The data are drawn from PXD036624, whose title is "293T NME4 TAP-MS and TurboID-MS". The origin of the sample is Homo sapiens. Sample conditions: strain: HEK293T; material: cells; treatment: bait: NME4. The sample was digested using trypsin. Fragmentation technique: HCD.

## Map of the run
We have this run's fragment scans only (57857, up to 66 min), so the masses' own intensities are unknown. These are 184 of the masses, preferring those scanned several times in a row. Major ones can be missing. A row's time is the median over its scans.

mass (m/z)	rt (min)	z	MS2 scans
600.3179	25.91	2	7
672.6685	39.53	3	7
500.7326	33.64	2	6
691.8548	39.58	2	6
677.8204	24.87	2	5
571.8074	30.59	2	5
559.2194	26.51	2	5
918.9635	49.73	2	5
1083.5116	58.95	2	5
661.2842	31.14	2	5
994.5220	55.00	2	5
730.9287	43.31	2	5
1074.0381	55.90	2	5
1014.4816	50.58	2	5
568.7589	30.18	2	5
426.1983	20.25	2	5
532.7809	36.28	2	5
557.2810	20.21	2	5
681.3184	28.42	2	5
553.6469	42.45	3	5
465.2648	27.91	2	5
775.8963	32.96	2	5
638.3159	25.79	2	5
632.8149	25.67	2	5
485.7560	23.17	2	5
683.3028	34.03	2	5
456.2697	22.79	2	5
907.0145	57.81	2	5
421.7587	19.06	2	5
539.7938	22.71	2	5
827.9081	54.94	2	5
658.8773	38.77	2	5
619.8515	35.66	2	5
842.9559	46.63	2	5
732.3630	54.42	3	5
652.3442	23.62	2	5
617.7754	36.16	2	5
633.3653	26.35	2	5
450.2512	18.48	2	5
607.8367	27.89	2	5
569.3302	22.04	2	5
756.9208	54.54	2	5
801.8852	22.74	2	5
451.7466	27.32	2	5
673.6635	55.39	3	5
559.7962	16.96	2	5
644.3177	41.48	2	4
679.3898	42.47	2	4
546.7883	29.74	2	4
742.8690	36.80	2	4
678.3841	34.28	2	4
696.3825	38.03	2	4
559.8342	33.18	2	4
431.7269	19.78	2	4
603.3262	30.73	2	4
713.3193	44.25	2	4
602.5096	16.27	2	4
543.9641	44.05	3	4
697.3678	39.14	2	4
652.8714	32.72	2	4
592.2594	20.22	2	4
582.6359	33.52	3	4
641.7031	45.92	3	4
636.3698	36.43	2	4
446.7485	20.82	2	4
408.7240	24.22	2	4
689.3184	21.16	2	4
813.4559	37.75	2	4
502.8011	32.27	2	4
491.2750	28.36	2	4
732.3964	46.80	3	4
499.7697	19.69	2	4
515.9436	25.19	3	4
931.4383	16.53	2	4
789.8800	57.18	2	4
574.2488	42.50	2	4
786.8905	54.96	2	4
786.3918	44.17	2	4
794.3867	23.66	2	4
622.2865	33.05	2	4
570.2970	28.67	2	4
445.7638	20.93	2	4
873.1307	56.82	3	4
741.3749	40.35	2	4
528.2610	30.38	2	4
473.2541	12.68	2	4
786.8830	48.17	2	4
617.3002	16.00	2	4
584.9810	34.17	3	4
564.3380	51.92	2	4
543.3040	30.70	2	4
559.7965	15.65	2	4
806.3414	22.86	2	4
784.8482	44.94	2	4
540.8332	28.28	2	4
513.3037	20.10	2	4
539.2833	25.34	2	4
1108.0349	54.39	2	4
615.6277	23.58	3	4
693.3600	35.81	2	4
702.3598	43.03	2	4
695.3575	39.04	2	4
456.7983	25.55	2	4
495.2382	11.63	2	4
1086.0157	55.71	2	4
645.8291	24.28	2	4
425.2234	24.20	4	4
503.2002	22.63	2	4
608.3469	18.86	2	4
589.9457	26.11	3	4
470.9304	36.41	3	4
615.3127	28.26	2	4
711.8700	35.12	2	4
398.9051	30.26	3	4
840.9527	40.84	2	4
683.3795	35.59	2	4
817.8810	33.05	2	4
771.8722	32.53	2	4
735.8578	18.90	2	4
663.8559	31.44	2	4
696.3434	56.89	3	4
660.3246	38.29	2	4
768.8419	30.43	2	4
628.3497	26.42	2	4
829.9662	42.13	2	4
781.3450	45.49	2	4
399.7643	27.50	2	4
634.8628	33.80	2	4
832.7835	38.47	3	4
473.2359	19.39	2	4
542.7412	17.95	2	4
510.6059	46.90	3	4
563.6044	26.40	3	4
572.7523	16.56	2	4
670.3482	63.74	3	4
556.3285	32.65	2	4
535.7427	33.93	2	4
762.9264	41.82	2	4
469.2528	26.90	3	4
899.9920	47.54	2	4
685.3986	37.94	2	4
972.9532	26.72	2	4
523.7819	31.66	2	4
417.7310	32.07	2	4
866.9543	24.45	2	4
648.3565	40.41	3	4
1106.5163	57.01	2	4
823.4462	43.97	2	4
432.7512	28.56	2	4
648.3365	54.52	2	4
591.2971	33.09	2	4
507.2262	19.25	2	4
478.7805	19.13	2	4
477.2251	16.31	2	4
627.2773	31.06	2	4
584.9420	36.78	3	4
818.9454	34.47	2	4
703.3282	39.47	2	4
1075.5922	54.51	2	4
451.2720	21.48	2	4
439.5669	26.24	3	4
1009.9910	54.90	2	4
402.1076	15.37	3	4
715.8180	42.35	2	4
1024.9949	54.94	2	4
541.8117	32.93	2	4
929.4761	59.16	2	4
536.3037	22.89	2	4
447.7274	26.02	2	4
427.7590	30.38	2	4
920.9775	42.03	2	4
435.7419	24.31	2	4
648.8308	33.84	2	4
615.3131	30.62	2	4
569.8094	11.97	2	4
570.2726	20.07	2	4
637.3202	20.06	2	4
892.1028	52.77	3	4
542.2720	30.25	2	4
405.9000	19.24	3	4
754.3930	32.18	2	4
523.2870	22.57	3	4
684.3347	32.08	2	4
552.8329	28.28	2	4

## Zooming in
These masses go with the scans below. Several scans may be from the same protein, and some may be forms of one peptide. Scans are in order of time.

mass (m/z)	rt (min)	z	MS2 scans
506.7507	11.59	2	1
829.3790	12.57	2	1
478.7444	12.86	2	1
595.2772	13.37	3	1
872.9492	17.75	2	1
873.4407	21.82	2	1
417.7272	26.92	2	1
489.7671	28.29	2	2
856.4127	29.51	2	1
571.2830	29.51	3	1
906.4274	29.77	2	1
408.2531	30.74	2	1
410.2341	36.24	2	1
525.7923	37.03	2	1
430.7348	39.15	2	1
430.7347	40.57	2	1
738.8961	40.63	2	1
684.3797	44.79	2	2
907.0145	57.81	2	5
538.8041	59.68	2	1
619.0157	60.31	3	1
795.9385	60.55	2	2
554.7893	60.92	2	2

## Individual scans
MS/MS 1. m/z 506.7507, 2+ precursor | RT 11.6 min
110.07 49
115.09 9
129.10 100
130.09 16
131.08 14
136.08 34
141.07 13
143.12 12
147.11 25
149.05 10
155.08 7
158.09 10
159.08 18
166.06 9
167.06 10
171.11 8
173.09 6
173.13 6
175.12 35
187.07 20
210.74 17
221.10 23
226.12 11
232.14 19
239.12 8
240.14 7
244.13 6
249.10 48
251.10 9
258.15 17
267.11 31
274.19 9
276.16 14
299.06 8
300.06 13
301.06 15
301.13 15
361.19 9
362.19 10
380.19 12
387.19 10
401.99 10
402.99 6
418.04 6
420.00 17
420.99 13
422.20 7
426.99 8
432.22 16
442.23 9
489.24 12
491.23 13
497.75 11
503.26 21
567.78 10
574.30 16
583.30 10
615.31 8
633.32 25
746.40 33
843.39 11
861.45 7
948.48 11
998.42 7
Matched peaks: 147.11 y1 +K, 276.16 y2 +E, 746.40 y6, 442.23 y7^2 +H, 267.11 b2 +EH, 380.19 b3 +I, 129.10 y1-H2O, 130.09 y1-NH3, 258.15 y2-H2O, 387.19 y3-H2O, 249.10 b2-H2O, 362.19 b3-H2O, 491.23 b4-H2O, 239.12 a2, 497.75 precursor-H2O^2, 110.07 Imm-H
Candidates, best first:
1. EHIEVEEK [leaning]
2. EHILEDEK [doubtful]
From: Centrosomal protein kizuna (KIZ, Q2M2Z5), if the peptide is right

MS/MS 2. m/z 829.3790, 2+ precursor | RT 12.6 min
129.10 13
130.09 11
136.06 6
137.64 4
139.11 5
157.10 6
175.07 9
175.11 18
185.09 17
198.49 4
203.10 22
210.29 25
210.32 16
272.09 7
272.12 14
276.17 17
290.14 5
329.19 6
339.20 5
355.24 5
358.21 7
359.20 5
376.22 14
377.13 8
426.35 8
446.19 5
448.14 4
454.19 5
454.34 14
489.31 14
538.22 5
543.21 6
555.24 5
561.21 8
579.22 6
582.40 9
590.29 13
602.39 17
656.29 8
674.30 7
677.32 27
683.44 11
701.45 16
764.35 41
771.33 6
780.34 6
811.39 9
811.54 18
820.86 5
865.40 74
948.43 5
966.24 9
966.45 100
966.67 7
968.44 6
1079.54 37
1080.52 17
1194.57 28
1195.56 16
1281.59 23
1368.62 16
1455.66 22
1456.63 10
Matched peaks: 329.19 y3 +GPR, 590.29 y6 +SSS, 677.32 y7 +S, 764.35 y8 +S, 865.40 y9 +T, 966.45 y10 +T, 1079.54 y11 +L, 1194.57 y12 +D, 1281.59 y13 +S, 1368.62 y14 +S, 1455.66 y15 +S, 203.10 b2 +TT, 290.14 b3 +S, 579.22 b6 +SSD, 948.43 y10-H2O, 185.09 b2-H2O, 272.12 b3-H2O, 446.19 b5-H2O, 561.21 b6-H2O, 674.30 b7-H2O, 175.11 a2, 820.86 precursor-NH3^2, 175.07 internal-SS, 377.13 internal-SSSD
Candidates, best first:
1. TTSSSDLTTSSSSSGPR [confident]
From: DDB1- and CUL4-associated factor 10 (DCAF10, Q5QP82)

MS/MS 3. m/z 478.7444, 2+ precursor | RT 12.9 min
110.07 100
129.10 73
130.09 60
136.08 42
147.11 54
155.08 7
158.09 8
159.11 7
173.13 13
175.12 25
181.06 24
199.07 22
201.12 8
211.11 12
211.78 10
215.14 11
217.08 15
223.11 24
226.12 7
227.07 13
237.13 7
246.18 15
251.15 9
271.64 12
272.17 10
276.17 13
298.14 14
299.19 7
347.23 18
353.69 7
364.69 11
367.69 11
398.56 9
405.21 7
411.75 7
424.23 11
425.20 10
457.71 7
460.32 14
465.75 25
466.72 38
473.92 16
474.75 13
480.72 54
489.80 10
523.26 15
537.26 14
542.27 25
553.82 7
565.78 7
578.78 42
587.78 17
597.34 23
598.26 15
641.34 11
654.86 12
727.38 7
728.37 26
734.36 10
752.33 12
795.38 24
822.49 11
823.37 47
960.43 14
Matched peaks: 175.12 y1 +R, 276.17 y2 +T, 405.21 y3 +E, 542.27 y4 +H, 271.64 y4^2, 641.34 y5 +V, 728.37 y6 +S, 364.69 y6^2, 158.09 y1-NH3, 211.11 b2-H2O, 298.14 b3-H2O, 201.12 a2, 110.07 Imm-H
Candidates, best first:
1. (+42.01)-SVSVHETR [confident]
From: Kelch-like protein 25 (KLHL25, Q9H0H3)

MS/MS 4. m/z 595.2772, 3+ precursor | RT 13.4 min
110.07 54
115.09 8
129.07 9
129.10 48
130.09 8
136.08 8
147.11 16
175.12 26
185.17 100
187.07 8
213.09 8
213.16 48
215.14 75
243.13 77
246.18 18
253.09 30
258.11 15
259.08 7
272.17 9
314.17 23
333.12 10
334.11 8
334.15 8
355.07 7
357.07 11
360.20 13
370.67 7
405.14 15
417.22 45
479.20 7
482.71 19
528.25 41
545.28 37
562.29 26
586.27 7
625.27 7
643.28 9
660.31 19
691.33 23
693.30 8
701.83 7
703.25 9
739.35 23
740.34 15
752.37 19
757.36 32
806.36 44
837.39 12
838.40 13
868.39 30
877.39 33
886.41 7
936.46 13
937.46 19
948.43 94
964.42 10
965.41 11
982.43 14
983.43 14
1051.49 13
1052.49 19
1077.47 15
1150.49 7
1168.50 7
Matched peaks: 175.12 y1 +R, 360.20 y3 +GQ, 417.22 y4 +G, 545.28 y5 +Q, 660.31 y6 +D, 757.36 y7 +P, 868.39 y8 +E(-18.01), 982.43 y9 +N, 213.16 b2 +LV, 528.25 y5-NH3, 643.28 y6-NH3, 739.35 y7-H2O, 740.34 y7-NH3, 370.67 y7-NH3^2, 964.42 y9-H2O, 965.41 y9-NH3, 482.71 y9-H2O^2, 1150.49 y11-NH3, 185.17 a2, 258.11 internal-AGE, 333.12 internal-M(+15.99)GQ, 334.11 internal-GEM(+15.99), 405.14 internal-AGEM(+15.99), 983.43 y9 13C
Candidates, best first:
1. LVAGEM(+15.99)GQNE(-18.01)PDQGGQR [leaning]
2. LVAGE(-18.01)M(+15.99)GQNEPDQGGQR [doubtful]
From: 3-hydroxyacyl-CoA dehydrogenase type-2 (HSD17B10, Q99714)

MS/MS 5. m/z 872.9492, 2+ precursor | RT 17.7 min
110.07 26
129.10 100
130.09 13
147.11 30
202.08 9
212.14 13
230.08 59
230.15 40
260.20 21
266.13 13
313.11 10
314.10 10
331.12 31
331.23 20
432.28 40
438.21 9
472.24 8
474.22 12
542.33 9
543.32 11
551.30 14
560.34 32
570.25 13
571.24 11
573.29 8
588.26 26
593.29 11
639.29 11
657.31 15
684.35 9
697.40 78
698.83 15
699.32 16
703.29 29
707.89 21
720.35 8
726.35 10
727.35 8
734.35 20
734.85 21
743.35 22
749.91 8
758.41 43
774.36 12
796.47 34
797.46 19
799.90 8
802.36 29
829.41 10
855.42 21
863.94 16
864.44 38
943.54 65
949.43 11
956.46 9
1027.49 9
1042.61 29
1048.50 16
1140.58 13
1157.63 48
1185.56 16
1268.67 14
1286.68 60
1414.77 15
Matched peaks: 147.11 y1 +K, 260.20 y2 +I, 331.23 y3 +A, 432.28 y4 +T, 560.34 y5 +Q, 697.40 y6 +H, 796.47 y7 +V, 943.54 y8 +F, 1042.61 y9 +V, 1157.63 y10 +D, 1286.68 y11 +E, 1414.77 y12 +K, 707.89 y12^2, 758.41 y13^2 +T, 230.08 b2 +ND, 331.12 b3 +T, 588.26 b5 +KE, 703.29 b6 +D, 802.36 b7 +V, 949.43 b8 +F, 1048.50 b9 +V, 1185.56 b10 +H, 593.29 b10^2, 657.31 b11^2 +Q, 743.35 b13^2 +TA, 799.90 b14^2 +I, 129.10 y1-H2O, 130.09 y1-NH3, 542.33 y5-H2O, 543.32 y5-NH3, 1268.67 y11-H2O, 313.11 b3-H2O, 314.10 b3-NH3, 570.25 b5-H2O, 571.24 b5-NH3, 698.83 b12-H2O^2, 699.32 b12-NH3^2, 734.35 b13-H2O^2, 734.85 b13-NH3^2, 202.08 a2, 774.36 a7, 863.94 precursor-H2O^2, 864.44 precursor-NH3^2, 212.14 internal-TK-H2O, 230.15 internal-TK, 266.13 internal-HQ, 438.21 internal-HQTA, 472.24 internal-KEDV, 474.22 internal-DTKE, 110.07 Imm-H
Candidates, best first:
1. NDTKEDVFVHQTAIK [confident]
From: Y-box-binding protein 1 (YBX1, P67809) (or a close relative)

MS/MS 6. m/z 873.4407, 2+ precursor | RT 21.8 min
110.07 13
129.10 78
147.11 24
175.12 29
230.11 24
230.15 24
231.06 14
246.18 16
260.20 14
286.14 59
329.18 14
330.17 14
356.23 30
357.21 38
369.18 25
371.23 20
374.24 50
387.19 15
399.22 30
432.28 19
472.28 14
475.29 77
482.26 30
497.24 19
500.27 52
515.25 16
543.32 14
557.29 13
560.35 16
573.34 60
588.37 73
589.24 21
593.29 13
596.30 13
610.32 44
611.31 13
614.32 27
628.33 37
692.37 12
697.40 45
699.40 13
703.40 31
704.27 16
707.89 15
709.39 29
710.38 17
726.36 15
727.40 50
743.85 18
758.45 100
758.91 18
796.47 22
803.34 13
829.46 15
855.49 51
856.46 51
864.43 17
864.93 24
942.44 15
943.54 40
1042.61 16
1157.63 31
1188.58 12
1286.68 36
Compared with scan 5, this peptide measures about 0.98 Da heavier. Recurring here: scan 5's y5, y6, y7, y8, y9, y10, y11 and y12^2. Moved by the same mass, divided by the ion's charge: that scan's b2 to 231.06, b5 to 589.24, b6 to 704.27, b7 to 803.34, b13^2 to 743.85.
Matched peaks: 147.11 y1 +K, 260.20 y2 +I, 432.28 y4 +TA, 560.35 y5 +Q, 697.40 y6 +H, 796.47 y7 +V, 943.54 y8 +F, 1042.61 y9 +V, 1157.63 y10 +D, 1286.68 y11 +E, 707.89 y12^2 +K, 231.06 b2 +N(+0.98)D, 589.24 b5 +TKE, 704.27 b6 +D, 803.34 b7 +V, 743.85 b13^2, 129.10 y1-H2O, 864.43 precursor-H2O^2, 864.93 precursor-NH3^2, 110.07 Imm-H
Candidates, best first:
1. N(+0.98)DTKEDVFVHQTAIK [fairly confident]
From: Y-box-binding protein 1 (YBX1, P67809) (or a close relative)

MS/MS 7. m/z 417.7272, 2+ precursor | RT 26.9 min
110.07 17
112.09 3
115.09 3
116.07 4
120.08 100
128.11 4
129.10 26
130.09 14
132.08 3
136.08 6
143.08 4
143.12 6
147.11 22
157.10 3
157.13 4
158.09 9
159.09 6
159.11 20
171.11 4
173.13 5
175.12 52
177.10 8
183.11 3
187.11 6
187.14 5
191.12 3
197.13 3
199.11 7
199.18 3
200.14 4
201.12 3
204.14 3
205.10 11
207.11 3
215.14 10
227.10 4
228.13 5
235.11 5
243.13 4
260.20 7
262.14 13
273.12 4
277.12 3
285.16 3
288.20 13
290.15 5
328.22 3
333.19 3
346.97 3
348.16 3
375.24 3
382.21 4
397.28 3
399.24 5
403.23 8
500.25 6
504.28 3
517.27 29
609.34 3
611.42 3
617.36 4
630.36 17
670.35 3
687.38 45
Matched peaks: 175.12 y1 +R, 290.15 y2 +D, 403.23 y3 +I, 517.27 y4 +N, 630.36 y5 +L, 687.38 y6 +G, 205.10 b2 +FG, 158.09 y1-NH3, 273.12 y2-NH3, 500.25 y4-NH3, 670.35 y6-NH3, 177.10 a2, 143.12 internal-GL-CO, 171.11 internal-GL, 200.14 internal-LN-CO, 228.13 internal-LN, 285.16 internal-GLN, 112.09 Imm-R-NH3, 120.08 Imm-F
Candidates, best first:
1. FGLNIDR [confident]
From: NADH dehydrogenase [ubiquinone] iron-sulfur protein 5 (NDUFS5, O43920)

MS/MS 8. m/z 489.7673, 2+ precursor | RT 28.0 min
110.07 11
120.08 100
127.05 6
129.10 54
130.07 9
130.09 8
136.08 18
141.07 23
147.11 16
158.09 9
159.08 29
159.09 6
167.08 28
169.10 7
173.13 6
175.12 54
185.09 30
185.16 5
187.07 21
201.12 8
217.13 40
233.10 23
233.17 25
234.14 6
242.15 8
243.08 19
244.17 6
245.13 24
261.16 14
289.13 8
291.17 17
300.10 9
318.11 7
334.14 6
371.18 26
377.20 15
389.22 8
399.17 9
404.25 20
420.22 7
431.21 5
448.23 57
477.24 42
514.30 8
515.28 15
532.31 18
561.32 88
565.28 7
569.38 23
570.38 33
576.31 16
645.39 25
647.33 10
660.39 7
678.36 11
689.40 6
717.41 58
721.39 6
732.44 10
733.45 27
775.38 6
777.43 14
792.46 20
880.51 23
Matched peaks: 147.11 y1 +K, 234.14 y2 +S, 291.17 y3 +G, 404.25 y4 +L, 532.31 y5 +Q, 645.39 y6 +L, 792.46 y7 +F, 187.07 b2 +GE, 334.14 b3 +F, 129.10 y1-H2O, 130.09 y1-NH3, 514.30 y5-H2O, 515.28 y5-NH3, 159.08 a2, 120.08 Imm-F
Candidates, best first:
1. GEFLQLGSK [confident]
From: All trans-polyprenyl-diphosphate synthase PDSS1 (PDSS1, Q5T2R2)
Likely also present: EMGVIAAMR, charge 2, m/z 489.25; its peaks: 175.12 y1, 318.11 b3, 377.20 y3, 448.23 y4, 561.32 y5, 717.41 y7

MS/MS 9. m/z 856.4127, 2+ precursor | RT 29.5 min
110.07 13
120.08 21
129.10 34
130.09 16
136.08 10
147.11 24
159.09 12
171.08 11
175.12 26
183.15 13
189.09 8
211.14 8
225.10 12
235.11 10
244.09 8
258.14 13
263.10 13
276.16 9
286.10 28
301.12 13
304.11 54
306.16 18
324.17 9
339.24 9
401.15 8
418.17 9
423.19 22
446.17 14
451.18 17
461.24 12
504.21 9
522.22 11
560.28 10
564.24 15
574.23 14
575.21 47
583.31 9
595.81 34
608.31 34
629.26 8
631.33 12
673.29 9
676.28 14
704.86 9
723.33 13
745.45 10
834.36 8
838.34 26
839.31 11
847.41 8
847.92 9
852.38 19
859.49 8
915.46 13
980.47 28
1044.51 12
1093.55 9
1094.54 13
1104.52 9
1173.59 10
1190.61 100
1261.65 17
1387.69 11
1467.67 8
Matched peaks: 147.11 y1 +K, 276.16 y2 +E, 461.24 y4 +GQ, 608.31 y5 +F, 723.33 y6 +D, 852.38 y7 +E, 980.47 y8 +K, 1093.55 y9 +I, 1190.61 y10 +P, 595.81 y10^2, 1261.65 y11 +A, 631.33 y11^2, 704.86 y12^2 +F, 189.09 b2 +ST, 304.11 b3 +D, 451.18 b4 +F, 522.22 b5 +A, 1104.52 b10, 129.10 y1-H2O, 130.09 y1-NH3, 258.14 y2-H2O, 834.36 y7-H2O, 171.08 b2-H2O, 286.10 b3-H2O, 504.21 b5-H2O, 423.19 a4, 847.41 precursor-H2O^2, 183.15 internal-PI-CO, 211.14 internal-PI, 235.11 internal-DF-CO, 263.10 internal-DF, 339.24 internal-PIK, 120.08 Imm-F, 847.92 precursor-H2O^2 13C
Candidates, best first:
1. STDFAPIKEDFGQEK [confident]
From: Microtubule-associated protein 1B (MAP1B, P46821)

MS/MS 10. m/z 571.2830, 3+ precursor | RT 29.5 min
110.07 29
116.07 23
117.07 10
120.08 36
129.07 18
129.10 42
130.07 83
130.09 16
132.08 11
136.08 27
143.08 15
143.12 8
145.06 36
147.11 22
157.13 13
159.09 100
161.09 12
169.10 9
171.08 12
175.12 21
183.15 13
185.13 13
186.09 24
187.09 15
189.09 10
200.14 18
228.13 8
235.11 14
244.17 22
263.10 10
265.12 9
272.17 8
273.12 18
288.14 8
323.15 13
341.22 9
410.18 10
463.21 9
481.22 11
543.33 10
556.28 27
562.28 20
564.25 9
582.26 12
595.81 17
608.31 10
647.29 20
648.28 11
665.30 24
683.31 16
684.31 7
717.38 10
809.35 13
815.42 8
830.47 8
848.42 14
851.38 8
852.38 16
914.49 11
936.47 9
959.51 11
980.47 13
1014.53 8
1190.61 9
Same neutral mass as scan 9, at another charge and at about the same time. Shared peaks include that scan's b2, y1, y5, y7, y8, y10 and y10^2.
Matched peaks: 147.11 y1 +K, 608.31 y5, 852.38 y7 +ED, 980.47 y8 +K, 1190.61 y10 +PI, 595.81 y10^2, 189.09 b2 +ST, 129.10 y1-H2O, 130.09 y1-NH3, 171.08 b2-H2O, 161.09 a2, 120.08 Imm-F
Candidates, best first:
1. STDFAPIKEDFGQEK [fairly confident]
From: Microtubule-associated protein 1B (MAP1B, P46821)

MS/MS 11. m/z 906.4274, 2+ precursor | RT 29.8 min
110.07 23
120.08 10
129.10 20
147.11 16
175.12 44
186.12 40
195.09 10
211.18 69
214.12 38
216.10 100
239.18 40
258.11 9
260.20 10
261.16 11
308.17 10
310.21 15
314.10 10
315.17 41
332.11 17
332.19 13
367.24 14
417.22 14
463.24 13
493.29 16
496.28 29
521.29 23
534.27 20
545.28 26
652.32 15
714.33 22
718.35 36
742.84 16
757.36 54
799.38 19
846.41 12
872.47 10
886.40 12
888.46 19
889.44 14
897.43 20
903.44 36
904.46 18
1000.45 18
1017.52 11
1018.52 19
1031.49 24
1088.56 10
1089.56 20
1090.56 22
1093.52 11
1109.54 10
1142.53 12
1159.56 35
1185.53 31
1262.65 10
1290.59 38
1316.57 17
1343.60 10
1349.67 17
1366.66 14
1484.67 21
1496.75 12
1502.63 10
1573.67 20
Matched peaks: 175.12 y1 +R, 417.22 y4 +GGQ, 545.28 y5 +Q, 757.36 y7 +PD, 886.40 y8 +E, 1000.45 y9 +N, 1185.53 y11 +GQ, 1316.57 y12 +M, 1502.63 y14 +GE, 1573.67 y15 +A, 239.18 b2 +(+26.02)-LV, 310.21 b3 +A, 367.24 b4 +G, 496.28 b5 +E, 211.18 a2, 897.43 precursor-H2O^2, 258.11 internal-AGE
Candidates, best first:
1. (+26.02)-LVAGEMGQNEPDQGGQR [fairly confident]
From: 3-hydroxyacyl-CoA dehydrogenase type-2 (HSD17B10, Q99714)

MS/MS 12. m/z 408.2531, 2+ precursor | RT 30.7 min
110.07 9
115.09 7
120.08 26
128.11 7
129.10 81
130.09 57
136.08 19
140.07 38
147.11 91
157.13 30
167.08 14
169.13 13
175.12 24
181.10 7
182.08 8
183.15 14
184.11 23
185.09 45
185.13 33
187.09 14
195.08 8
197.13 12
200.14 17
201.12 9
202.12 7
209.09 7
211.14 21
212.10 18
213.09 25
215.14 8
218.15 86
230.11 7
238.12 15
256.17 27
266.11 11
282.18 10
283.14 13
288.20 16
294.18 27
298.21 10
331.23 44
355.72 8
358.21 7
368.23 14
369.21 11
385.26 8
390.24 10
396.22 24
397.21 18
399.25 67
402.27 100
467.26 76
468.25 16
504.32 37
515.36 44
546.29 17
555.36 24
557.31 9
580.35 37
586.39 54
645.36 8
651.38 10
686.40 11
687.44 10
Matched peaks: 147.11 y1 +K, 218.15 y2 +A, 331.23 y3 +L, 402.27 y4 +A, 515.36 y5 +L, 586.39 y6 +A, 687.44 y7 +T, 230.11 b2 +QT, 129.10 y1-H2O, 130.09 y1-NH3, 200.14 y2-H2O, 201.12 y2-NH3, 212.10 b2-H2O, 213.09 b2-NH3, 283.14 b3-H2O, 396.22 b4-H2O, 397.21 b4-NH3, 467.26 b5-H2O, 468.25 b5-NH3, 580.35 b6-H2O, 651.38 b7-H2O, 202.12 a2, 399.25 precursor-H2O^2, 157.13 internal-AL-CO, 185.13 internal-AL, 256.17 internal-ALA, 298.21 internal-LAL
Candidates, best first:
1. QTALALAK [confident]
From: 3-hydroxyacyl-CoA dehydrogenase type-2 (HSD17B10, Q99714)

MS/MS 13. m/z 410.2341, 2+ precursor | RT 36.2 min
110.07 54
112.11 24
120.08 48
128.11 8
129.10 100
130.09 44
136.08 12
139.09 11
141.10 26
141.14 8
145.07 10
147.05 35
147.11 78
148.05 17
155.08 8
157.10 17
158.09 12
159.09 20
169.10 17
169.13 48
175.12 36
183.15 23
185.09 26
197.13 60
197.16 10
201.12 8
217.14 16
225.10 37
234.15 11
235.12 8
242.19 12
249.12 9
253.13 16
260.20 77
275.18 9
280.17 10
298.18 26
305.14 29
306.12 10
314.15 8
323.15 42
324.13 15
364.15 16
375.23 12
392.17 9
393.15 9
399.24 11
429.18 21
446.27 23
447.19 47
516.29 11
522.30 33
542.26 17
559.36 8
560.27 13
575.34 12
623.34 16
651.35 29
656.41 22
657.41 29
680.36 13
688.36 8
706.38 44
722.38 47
Matched peaks: 147.11 y1 +K, 260.20 y2 +L, 375.23 y3 +D, 623.34 y5 +TF, 680.36 y6 +G, 197.13 b2 +(+26.02)-IG, 298.18 b3 +T, 560.27 b5 +FD, 129.10 y1-H2O, 130.09 y1-NH3, 242.19 y2-H2O, 280.17 b3-H2O, 542.26 b5-H2O, 112.11 a1, 169.13 a2, 364.15 internal-TFD, 120.08 Imm-F
Candidates, best first:
1. (+26.02)-IGTFDLK [tentative]
From: Delta(14)-sterol reductase LBR (LBR, Q14739), if the peptide is right

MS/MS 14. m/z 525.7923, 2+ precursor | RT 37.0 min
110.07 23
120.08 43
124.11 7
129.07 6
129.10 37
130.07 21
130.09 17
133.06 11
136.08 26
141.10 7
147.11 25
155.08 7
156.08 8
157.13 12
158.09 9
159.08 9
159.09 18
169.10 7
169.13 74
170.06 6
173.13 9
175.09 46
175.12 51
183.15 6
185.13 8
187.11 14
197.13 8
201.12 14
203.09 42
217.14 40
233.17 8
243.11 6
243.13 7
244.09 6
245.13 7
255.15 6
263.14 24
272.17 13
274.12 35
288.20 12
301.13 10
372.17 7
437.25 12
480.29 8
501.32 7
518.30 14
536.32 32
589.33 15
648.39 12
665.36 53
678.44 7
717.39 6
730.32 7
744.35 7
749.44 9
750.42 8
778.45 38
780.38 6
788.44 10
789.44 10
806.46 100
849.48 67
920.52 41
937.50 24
Matched peaks: 175.12 y1 +R, 288.20 y2 +I, 501.32 y4 +NV, 648.39 y5 +F, 749.44 y6 +T, 806.46 y7 +G, 937.50 y8 +M, 245.13 b2 +LM, 158.09 y1-NH3, 788.44 y7-H2O, 789.44 y7-NH3, 217.14 a2, 120.08 Imm-F
Candidates, best first:
1. LMGTFNVIR [confident]
From: 3-hydroxyacyl-CoA dehydrogenase type-2 (HSD17B10, Q99714)

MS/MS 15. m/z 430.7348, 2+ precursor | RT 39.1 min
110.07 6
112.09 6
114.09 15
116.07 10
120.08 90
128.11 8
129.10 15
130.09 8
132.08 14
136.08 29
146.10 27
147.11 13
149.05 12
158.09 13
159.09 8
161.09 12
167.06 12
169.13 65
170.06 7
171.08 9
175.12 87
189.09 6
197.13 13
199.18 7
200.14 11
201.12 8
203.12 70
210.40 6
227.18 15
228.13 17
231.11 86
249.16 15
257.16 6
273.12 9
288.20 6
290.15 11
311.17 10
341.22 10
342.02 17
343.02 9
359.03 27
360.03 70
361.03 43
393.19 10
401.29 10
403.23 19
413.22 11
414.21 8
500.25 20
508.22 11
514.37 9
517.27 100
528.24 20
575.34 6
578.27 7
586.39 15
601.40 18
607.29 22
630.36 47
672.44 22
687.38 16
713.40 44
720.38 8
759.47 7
Against scan 7, the neutral mass is about 26.02 Da heavier. The peaks in common include that scan's y1, y2, y3, y4, y5 and y6. Moved by the same mass: scan 7's b2 to 231.11.
Matched peaks: 175.12 y1 +R, 290.15 y2 +D, 403.23 y3 +I, 517.27 y4 +N, 630.36 y5 +L, 687.38 y6 +G, 231.11 b2 +(+26.02)-FG, 158.09 y1-NH3, 273.12 y2-NH3, 500.25 y4-NH3, 146.10 a1, 203.12 a2, 200.14 internal-LN-CO, 228.13 internal-LN, 341.22 internal-LNI, 112.09 Imm-R-NH3, 120.08 Imm-F
Candidates, best first:
1. (+26.02)-FGLNIDR [leaning]
From: NADH dehydrogenase [ubiquinone] iron-sulfur protein 5 (NDUFS5, O43920), if the peptide is right

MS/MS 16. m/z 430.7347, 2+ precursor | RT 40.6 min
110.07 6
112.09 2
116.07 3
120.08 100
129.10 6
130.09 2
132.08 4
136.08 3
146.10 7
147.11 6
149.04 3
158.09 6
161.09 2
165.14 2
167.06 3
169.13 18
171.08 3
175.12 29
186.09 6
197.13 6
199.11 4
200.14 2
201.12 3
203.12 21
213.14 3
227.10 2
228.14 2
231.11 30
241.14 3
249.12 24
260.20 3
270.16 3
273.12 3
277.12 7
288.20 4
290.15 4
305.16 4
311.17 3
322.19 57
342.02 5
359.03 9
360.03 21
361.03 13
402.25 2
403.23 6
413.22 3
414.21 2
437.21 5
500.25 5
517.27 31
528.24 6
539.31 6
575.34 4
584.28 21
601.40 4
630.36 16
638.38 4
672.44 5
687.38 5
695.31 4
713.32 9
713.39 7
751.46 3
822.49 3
Compared with scan 7, this peptide measures about 26.01 Da heavier. Recurring here: that scan's y1, y2, y3, y4, y5 and y6. Moved by the same mass: that scan's b2 to 231.11.
Matched peaks: 175.12 y1 +R, 290.15 y2 +D, 403.23 y3 +I, 517.27 y4 +N, 630.36 y5 +L, 687.38 y6 +G, 231.11 b2 +(+26.02)-FG, 158.09 y1-NH3, 273.12 y2-NH3, 500.25 y4-NH3, 146.10 a1, 203.12 a2, 200.14 internal-LN-CO, 228.14 internal-LN, 112.09 Imm-R-NH3, 120.08 Imm-F
Candidates, best first:
1. (+26.02)-FGLNIDR [fairly confident]
From: NADH dehydrogenase [ubiquinone] iron-sulfur protein 5 (NDUFS5, O43920)

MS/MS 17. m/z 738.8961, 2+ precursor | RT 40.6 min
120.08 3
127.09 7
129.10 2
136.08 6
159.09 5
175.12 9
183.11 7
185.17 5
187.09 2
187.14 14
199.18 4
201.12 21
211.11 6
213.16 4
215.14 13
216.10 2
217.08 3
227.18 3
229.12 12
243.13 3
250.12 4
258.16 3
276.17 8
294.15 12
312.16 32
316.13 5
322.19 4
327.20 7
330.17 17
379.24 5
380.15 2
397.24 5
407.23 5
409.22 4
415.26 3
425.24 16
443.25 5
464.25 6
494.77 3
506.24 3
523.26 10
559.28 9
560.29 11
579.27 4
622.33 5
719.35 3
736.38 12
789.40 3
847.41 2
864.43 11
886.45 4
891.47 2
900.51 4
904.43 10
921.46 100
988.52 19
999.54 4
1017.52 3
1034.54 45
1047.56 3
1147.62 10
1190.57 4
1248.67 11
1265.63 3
Matched peaks: 175.12 y1 +R, 322.19 y2 +F, 409.22 y3 +S, 523.26 y4 +N, 622.33 y5 +V, 736.38 y6 +N, 864.43 y7 +Q, 921.46 y8 +G, 1034.54 y9 +L, 1147.62 y10 +L, 1248.67 y11 +T, 229.12 b2 +EV, 330.17 b3 +T, 443.25 b4 +L, 506.24 y4-NH3, 719.35 y6-NH3, 847.41 y7-NH3, 904.43 y8-NH3, 1017.52 y9-NH3, 211.11 b2-H2O, 312.16 b3-H2O, 425.24 b4-H2O, 201.12 a2, 415.26 a4, 187.14 internal-TL-CO, 199.18 internal-LL-CO, 215.14 internal-TL, 227.18 internal-LL, 120.08 Imm-F
Candidates, best first:
1. EVTLLGQNVNSFR [confident]
From: Mitochondrial tRNA methylthiotransferase CDK5RAP1 (CDK5RAP1, Q96SZ6)
Likely also present: LVNYPGFNISTPR, charge 2, m/z 739.40; its peaks: 213.16 b2, 327.20 b3, 891.47 y8, 988.52 y9, 1265.63 y11

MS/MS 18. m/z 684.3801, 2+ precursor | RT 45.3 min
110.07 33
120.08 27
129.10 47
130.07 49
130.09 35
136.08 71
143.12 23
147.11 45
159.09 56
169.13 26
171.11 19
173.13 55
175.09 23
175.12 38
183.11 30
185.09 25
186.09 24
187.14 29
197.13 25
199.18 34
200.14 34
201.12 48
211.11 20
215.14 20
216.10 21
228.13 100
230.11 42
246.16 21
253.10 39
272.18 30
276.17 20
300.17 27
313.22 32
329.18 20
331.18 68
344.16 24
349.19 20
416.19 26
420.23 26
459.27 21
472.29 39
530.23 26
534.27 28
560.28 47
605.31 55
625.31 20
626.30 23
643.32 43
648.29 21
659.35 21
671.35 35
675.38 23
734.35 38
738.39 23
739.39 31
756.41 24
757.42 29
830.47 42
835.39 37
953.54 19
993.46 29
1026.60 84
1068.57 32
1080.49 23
Matched peaks: 175.12 y1 +R, 276.17 y2 +T, 472.29 y4 +VP, 757.42 y7 +AVD, 953.54 y9 +LT(-18.01), 1068.57 y10 +D, 201.12 b2 +SL, 183.11 b2-H2O, 173.13 a2, 675.38 precursor-H2O^2
Candidates, best first:
1. SLVDLT(-18.01)AVDVPTR [tentative]
2. SLVDLTAVD(-18.01)VPTR [doubtful]
From: NADH dehydrogenase [ubiquinone] iron-sulfur protein 3, mitochondrial (NDUFS3, O75489), if the peptide is right

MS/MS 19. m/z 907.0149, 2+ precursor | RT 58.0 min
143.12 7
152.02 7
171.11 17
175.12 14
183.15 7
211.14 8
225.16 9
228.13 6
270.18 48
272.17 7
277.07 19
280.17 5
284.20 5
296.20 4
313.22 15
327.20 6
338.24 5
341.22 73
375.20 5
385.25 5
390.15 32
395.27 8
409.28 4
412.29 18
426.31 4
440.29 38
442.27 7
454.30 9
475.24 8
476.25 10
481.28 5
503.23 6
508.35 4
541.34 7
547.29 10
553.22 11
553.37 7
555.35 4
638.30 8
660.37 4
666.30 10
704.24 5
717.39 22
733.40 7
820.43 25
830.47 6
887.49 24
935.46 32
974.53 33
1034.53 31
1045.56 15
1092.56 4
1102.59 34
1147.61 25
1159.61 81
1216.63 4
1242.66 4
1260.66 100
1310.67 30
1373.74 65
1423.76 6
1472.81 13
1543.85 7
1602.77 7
Matched peaks: 175.12 y1 +R, 375.20 y3 +AE, 476.25 y4 +T, 547.29 y5 +A, 660.37 y6 +L, 717.39 y7 +G, 830.47 y8 +L, 887.49 y9 +G, 974.53 y10 +S, 1045.56 y11 +A, 1102.59 y12 +G, 1159.61 y13 +G, 1260.66 y14 +T, 1373.74 y15 +I, 1472.81 y16 +V, 1543.85 y17 +A, 171.11 b2 +GL, 270.18 b3 +V, 341.22 b4 +A, 440.29 b5 +V, 553.37 b6 +I, 1242.66 y14-H2O, 143.12 a2, 313.22 a4, 412.29 a5, 228.13 internal-GLG, 284.20 internal-LVA
Candidates, best first:
1. GLVAVITGGASGLGLATAER [confident]
From: 3-hydroxyacyl-CoA dehydrogenase type-2 (HSD17B10, Q99714)

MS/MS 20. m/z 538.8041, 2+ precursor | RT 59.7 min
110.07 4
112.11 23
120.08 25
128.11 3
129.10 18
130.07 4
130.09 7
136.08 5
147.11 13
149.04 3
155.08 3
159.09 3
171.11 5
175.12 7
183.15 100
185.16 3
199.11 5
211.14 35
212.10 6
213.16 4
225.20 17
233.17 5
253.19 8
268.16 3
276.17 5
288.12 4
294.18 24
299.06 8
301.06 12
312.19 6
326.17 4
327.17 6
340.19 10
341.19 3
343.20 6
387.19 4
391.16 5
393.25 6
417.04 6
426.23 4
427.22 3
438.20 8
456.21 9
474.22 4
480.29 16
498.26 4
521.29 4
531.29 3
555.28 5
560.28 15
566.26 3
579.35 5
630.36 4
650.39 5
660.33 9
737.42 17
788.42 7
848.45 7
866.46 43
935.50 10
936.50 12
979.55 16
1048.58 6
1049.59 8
Matched peaks: 147.11 y1 +K, 294.18 y2 +F, 393.25 y3 +V, 480.29 y4 +S, 579.35 y5 +V, 650.39 y6 +A, 737.42 y7 +S, 866.46 y8 +E, 979.55 y9 +I, 211.14 b2 +PI, 340.19 b3 +E, 427.22 b4 +S, 498.26 b5 +A, 129.10 y1-H2O, 130.09 y1-NH3, 276.17 y2-H2O, 848.45 y8-H2O, 183.15 a2, 312.19 a3, 171.11 internal-AV, 288.12 internal-ESA, 387.19 internal-ESAV, 120.08 Imm-F
Candidates, best first:
1. PIESAVSVFK [confident]
From: NADH dehydrogenase [ubiquinone] iron-sulfur protein 3, mitochondrial (NDUFS3, O75489)

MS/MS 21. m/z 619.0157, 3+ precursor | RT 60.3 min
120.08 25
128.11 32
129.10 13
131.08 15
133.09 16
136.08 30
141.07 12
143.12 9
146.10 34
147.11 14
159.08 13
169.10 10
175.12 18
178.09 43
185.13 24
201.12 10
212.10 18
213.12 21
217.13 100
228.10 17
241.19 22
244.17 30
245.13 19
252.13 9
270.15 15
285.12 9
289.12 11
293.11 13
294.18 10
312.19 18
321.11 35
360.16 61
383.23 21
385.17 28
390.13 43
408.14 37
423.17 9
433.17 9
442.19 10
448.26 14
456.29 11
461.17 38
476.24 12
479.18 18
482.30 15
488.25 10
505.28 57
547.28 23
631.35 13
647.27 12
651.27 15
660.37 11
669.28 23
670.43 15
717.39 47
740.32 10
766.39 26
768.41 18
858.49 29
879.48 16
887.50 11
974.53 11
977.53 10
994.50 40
Compared with scan 19, the neutral mass is about 42.01 Da heavier. The peaks in common include scan 19's y1, y4, y5, y6, y7, y9 and y10. Moved by the same mass: that scan's b2 to 213.12, b3 to 312.19, b4 to 383.23, b5 to 482.30.
Matched peaks: 175.12 y1 +R, 476.24 y4 +TAE, 547.28 y5 +A, 660.37 y6 +L, 717.39 y7 +G, 887.50 y9 +GL, 974.53 y10 +S, 213.12 b2 +(+42.01)-GL, 312.19 b3 +V, 383.23 b4 +A, 482.30 b5 +V, 294.18 b3-H2O, 185.13 a2
Candidates, best first:
1. (+42.01)-GLVAVITGGASGLGLATAER [fairly confident]
From: 3-hydroxyacyl-CoA dehydrogenase type-2 (HSD17B10, Q99714)

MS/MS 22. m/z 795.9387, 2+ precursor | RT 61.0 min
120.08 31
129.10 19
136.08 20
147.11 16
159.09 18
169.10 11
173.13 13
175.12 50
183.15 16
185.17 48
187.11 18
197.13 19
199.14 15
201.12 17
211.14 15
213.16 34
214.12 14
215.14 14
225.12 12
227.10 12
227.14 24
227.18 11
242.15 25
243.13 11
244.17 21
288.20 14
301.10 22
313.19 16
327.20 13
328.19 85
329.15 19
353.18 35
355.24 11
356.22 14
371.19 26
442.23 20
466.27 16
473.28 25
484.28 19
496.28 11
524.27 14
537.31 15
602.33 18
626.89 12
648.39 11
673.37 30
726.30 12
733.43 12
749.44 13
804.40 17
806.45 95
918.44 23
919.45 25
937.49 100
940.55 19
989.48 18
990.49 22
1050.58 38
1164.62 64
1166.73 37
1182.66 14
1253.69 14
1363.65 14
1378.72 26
Against scan 14, this peptide measures about 540.29 Da heavier. Recurring here: scan 14's y1, y2, y5, y6, y7 and y8.
Matched peaks: 175.12 y1 +R, 288.20 y2 +I, 648.39 y5 +FNV, 749.44 y6 +T, 806.45 y7 +G, 937.49 y8 +M, 1050.58 y9 +L, 1164.62 y10 +N, 1378.72 y12 +DV, 213.16 b2 +VL, 328.19 b3 +D, 524.27 b5-NH3, 185.17 a2, 214.12 internal-VN, 327.20 internal-VNL, 329.15 internal-DVN, 442.23 internal-LDVN, 120.08 Imm-F
Candidates, best first:
1. VLDVNLMGTFNVIR [confident]
From: 3-hydroxyacyl-CoA dehydrogenase type-2 (HSD17B10, Q99714)
Likely also present: ELQLILQALGTSQANMAEGQLR, charge 3, m/z 795.43; its peaks: 243.13 b2, 371.19 b3, 473.28 y4, 484.28 b4, 602.33 y5, 673.37 y6, 804.40 y7, 918.44 y8, 989.48 y9

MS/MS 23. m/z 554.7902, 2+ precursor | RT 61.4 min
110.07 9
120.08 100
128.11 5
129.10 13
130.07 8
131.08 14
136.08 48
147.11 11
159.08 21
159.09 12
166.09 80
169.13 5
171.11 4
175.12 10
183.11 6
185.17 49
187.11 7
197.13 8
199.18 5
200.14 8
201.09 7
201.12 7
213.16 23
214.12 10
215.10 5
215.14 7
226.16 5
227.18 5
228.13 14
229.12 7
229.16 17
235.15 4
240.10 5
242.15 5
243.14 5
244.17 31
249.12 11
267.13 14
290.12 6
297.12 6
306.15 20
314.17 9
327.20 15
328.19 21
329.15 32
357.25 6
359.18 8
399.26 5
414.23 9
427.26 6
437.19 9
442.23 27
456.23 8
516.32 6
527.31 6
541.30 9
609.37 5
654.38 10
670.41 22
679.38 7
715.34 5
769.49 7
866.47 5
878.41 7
Against scan 22, the neutral mass is about 482.30 Da lighter. Shared peaks include scan 22's b2 and b3. Shifted by that mass: that scan's y5 to 166.09 (y1 here), y6 to 267.13 (y2 here).
Matched peaks: 166.09 y1 +F, 267.13 y2 +T, 213.16 b2 +VL, 328.19 b3 +D, 427.26 b4 +V, 541.30 b5 +N, 654.38 b6 +L, 249.12 y2-H2O, 306.15 y3-H2O, 437.19 y4-H2O, 878.41 y8-H2O, 185.17 a2, 399.26 a4, 131.08 internal-GT-CO, 159.08 internal-GT, 187.11 internal-DV-CO, 200.14 internal-NL-CO, 201.12 internal-LD-CO, 214.12 internal-VN, 215.10 internal-DV, 228.13 internal-NL, 229.12 internal-LD, 290.12 internal-MGT, 327.20 internal-VNL, 329.15 internal-DVN, 359.18 internal-NLM, 442.23 internal-LDVN, 120.08 Imm-F
Candidates, best first:
1. VLDVNLMGTF [confident]
From: 3-hydroxyacyl-CoA dehydrogenase type-2 (HSD17B10, Q99714)

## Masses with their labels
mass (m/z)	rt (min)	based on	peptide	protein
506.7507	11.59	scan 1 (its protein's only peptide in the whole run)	EHIEVEEK (uncertain)	KIZ, if the peptide is right (rests on one peptide)
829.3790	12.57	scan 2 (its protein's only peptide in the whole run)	TTSSSDLTTSSSSSGPR	DCAF10 (rests on one peptide)
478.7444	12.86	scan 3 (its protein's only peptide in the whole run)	(+42.01)-SVSVHETR	KLHL25 (rests on one peptide)
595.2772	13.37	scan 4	LVAGEM(+15.99)GQNE(-18.01)PDQGGQR (site uncertain)	HSD17B10
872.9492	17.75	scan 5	NDTKEDVFVHQTAIK	YBX1 (or a close relative)
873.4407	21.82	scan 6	N(+0.98)DTKEDVFVHQTAIK	YBX1 (or a close relative)
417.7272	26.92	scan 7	FGLNIDR	NDUFS5
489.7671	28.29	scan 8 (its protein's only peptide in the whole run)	GEFLQLGSK	PDSS1 (rests on one peptide)
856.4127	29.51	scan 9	STDFAPIKEDFGQEK	MAP1B
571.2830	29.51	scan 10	STDFAPIKEDFGQEK	MAP1B
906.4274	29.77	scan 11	(+26.02)-LVAGEMGQNEPDQGGQR	HSD17B10
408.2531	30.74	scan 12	QTALALAK	HSD17B10
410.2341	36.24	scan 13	(+26.02)-IGTFDLK (uncertain)	LBR, if the peptide is right
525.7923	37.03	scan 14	LMGTFNVIR	HSD17B10
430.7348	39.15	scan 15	(+26.02)-FGLNIDR (uncertain)	NDUFS5, if the peptide is right
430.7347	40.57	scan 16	(+26.02)-FGLNIDR	NDUFS5
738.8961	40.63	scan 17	EVTLLGQNVNSFR	CDK5RAP1
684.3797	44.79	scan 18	SLVDLT(-18.01)AVDVPTR (uncertain)	NDUFS3, if the peptide is right
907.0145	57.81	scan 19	GLVAVITGGASGLGLATAER	HSD17B10
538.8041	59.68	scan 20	PIESAVSVFK	NDUFS3
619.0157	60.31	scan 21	(+42.01)-GLVAVITGGASGLGLATAER	HSD17B10
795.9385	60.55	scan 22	VLDVNLMGTFNVIR	HSD17B10
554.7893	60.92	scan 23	VLDVNLMGTF	HSD17B10

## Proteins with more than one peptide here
- Scans 4, 11, 12, 14, 19, 21, 22 and 23: 6 peptides of 3-hydroxyacyl-CoA dehydrogenase type-2 (HSD17B10, Q99714). These scans cover residues 10-29, 72-79 and 117-147 of its 261 residues.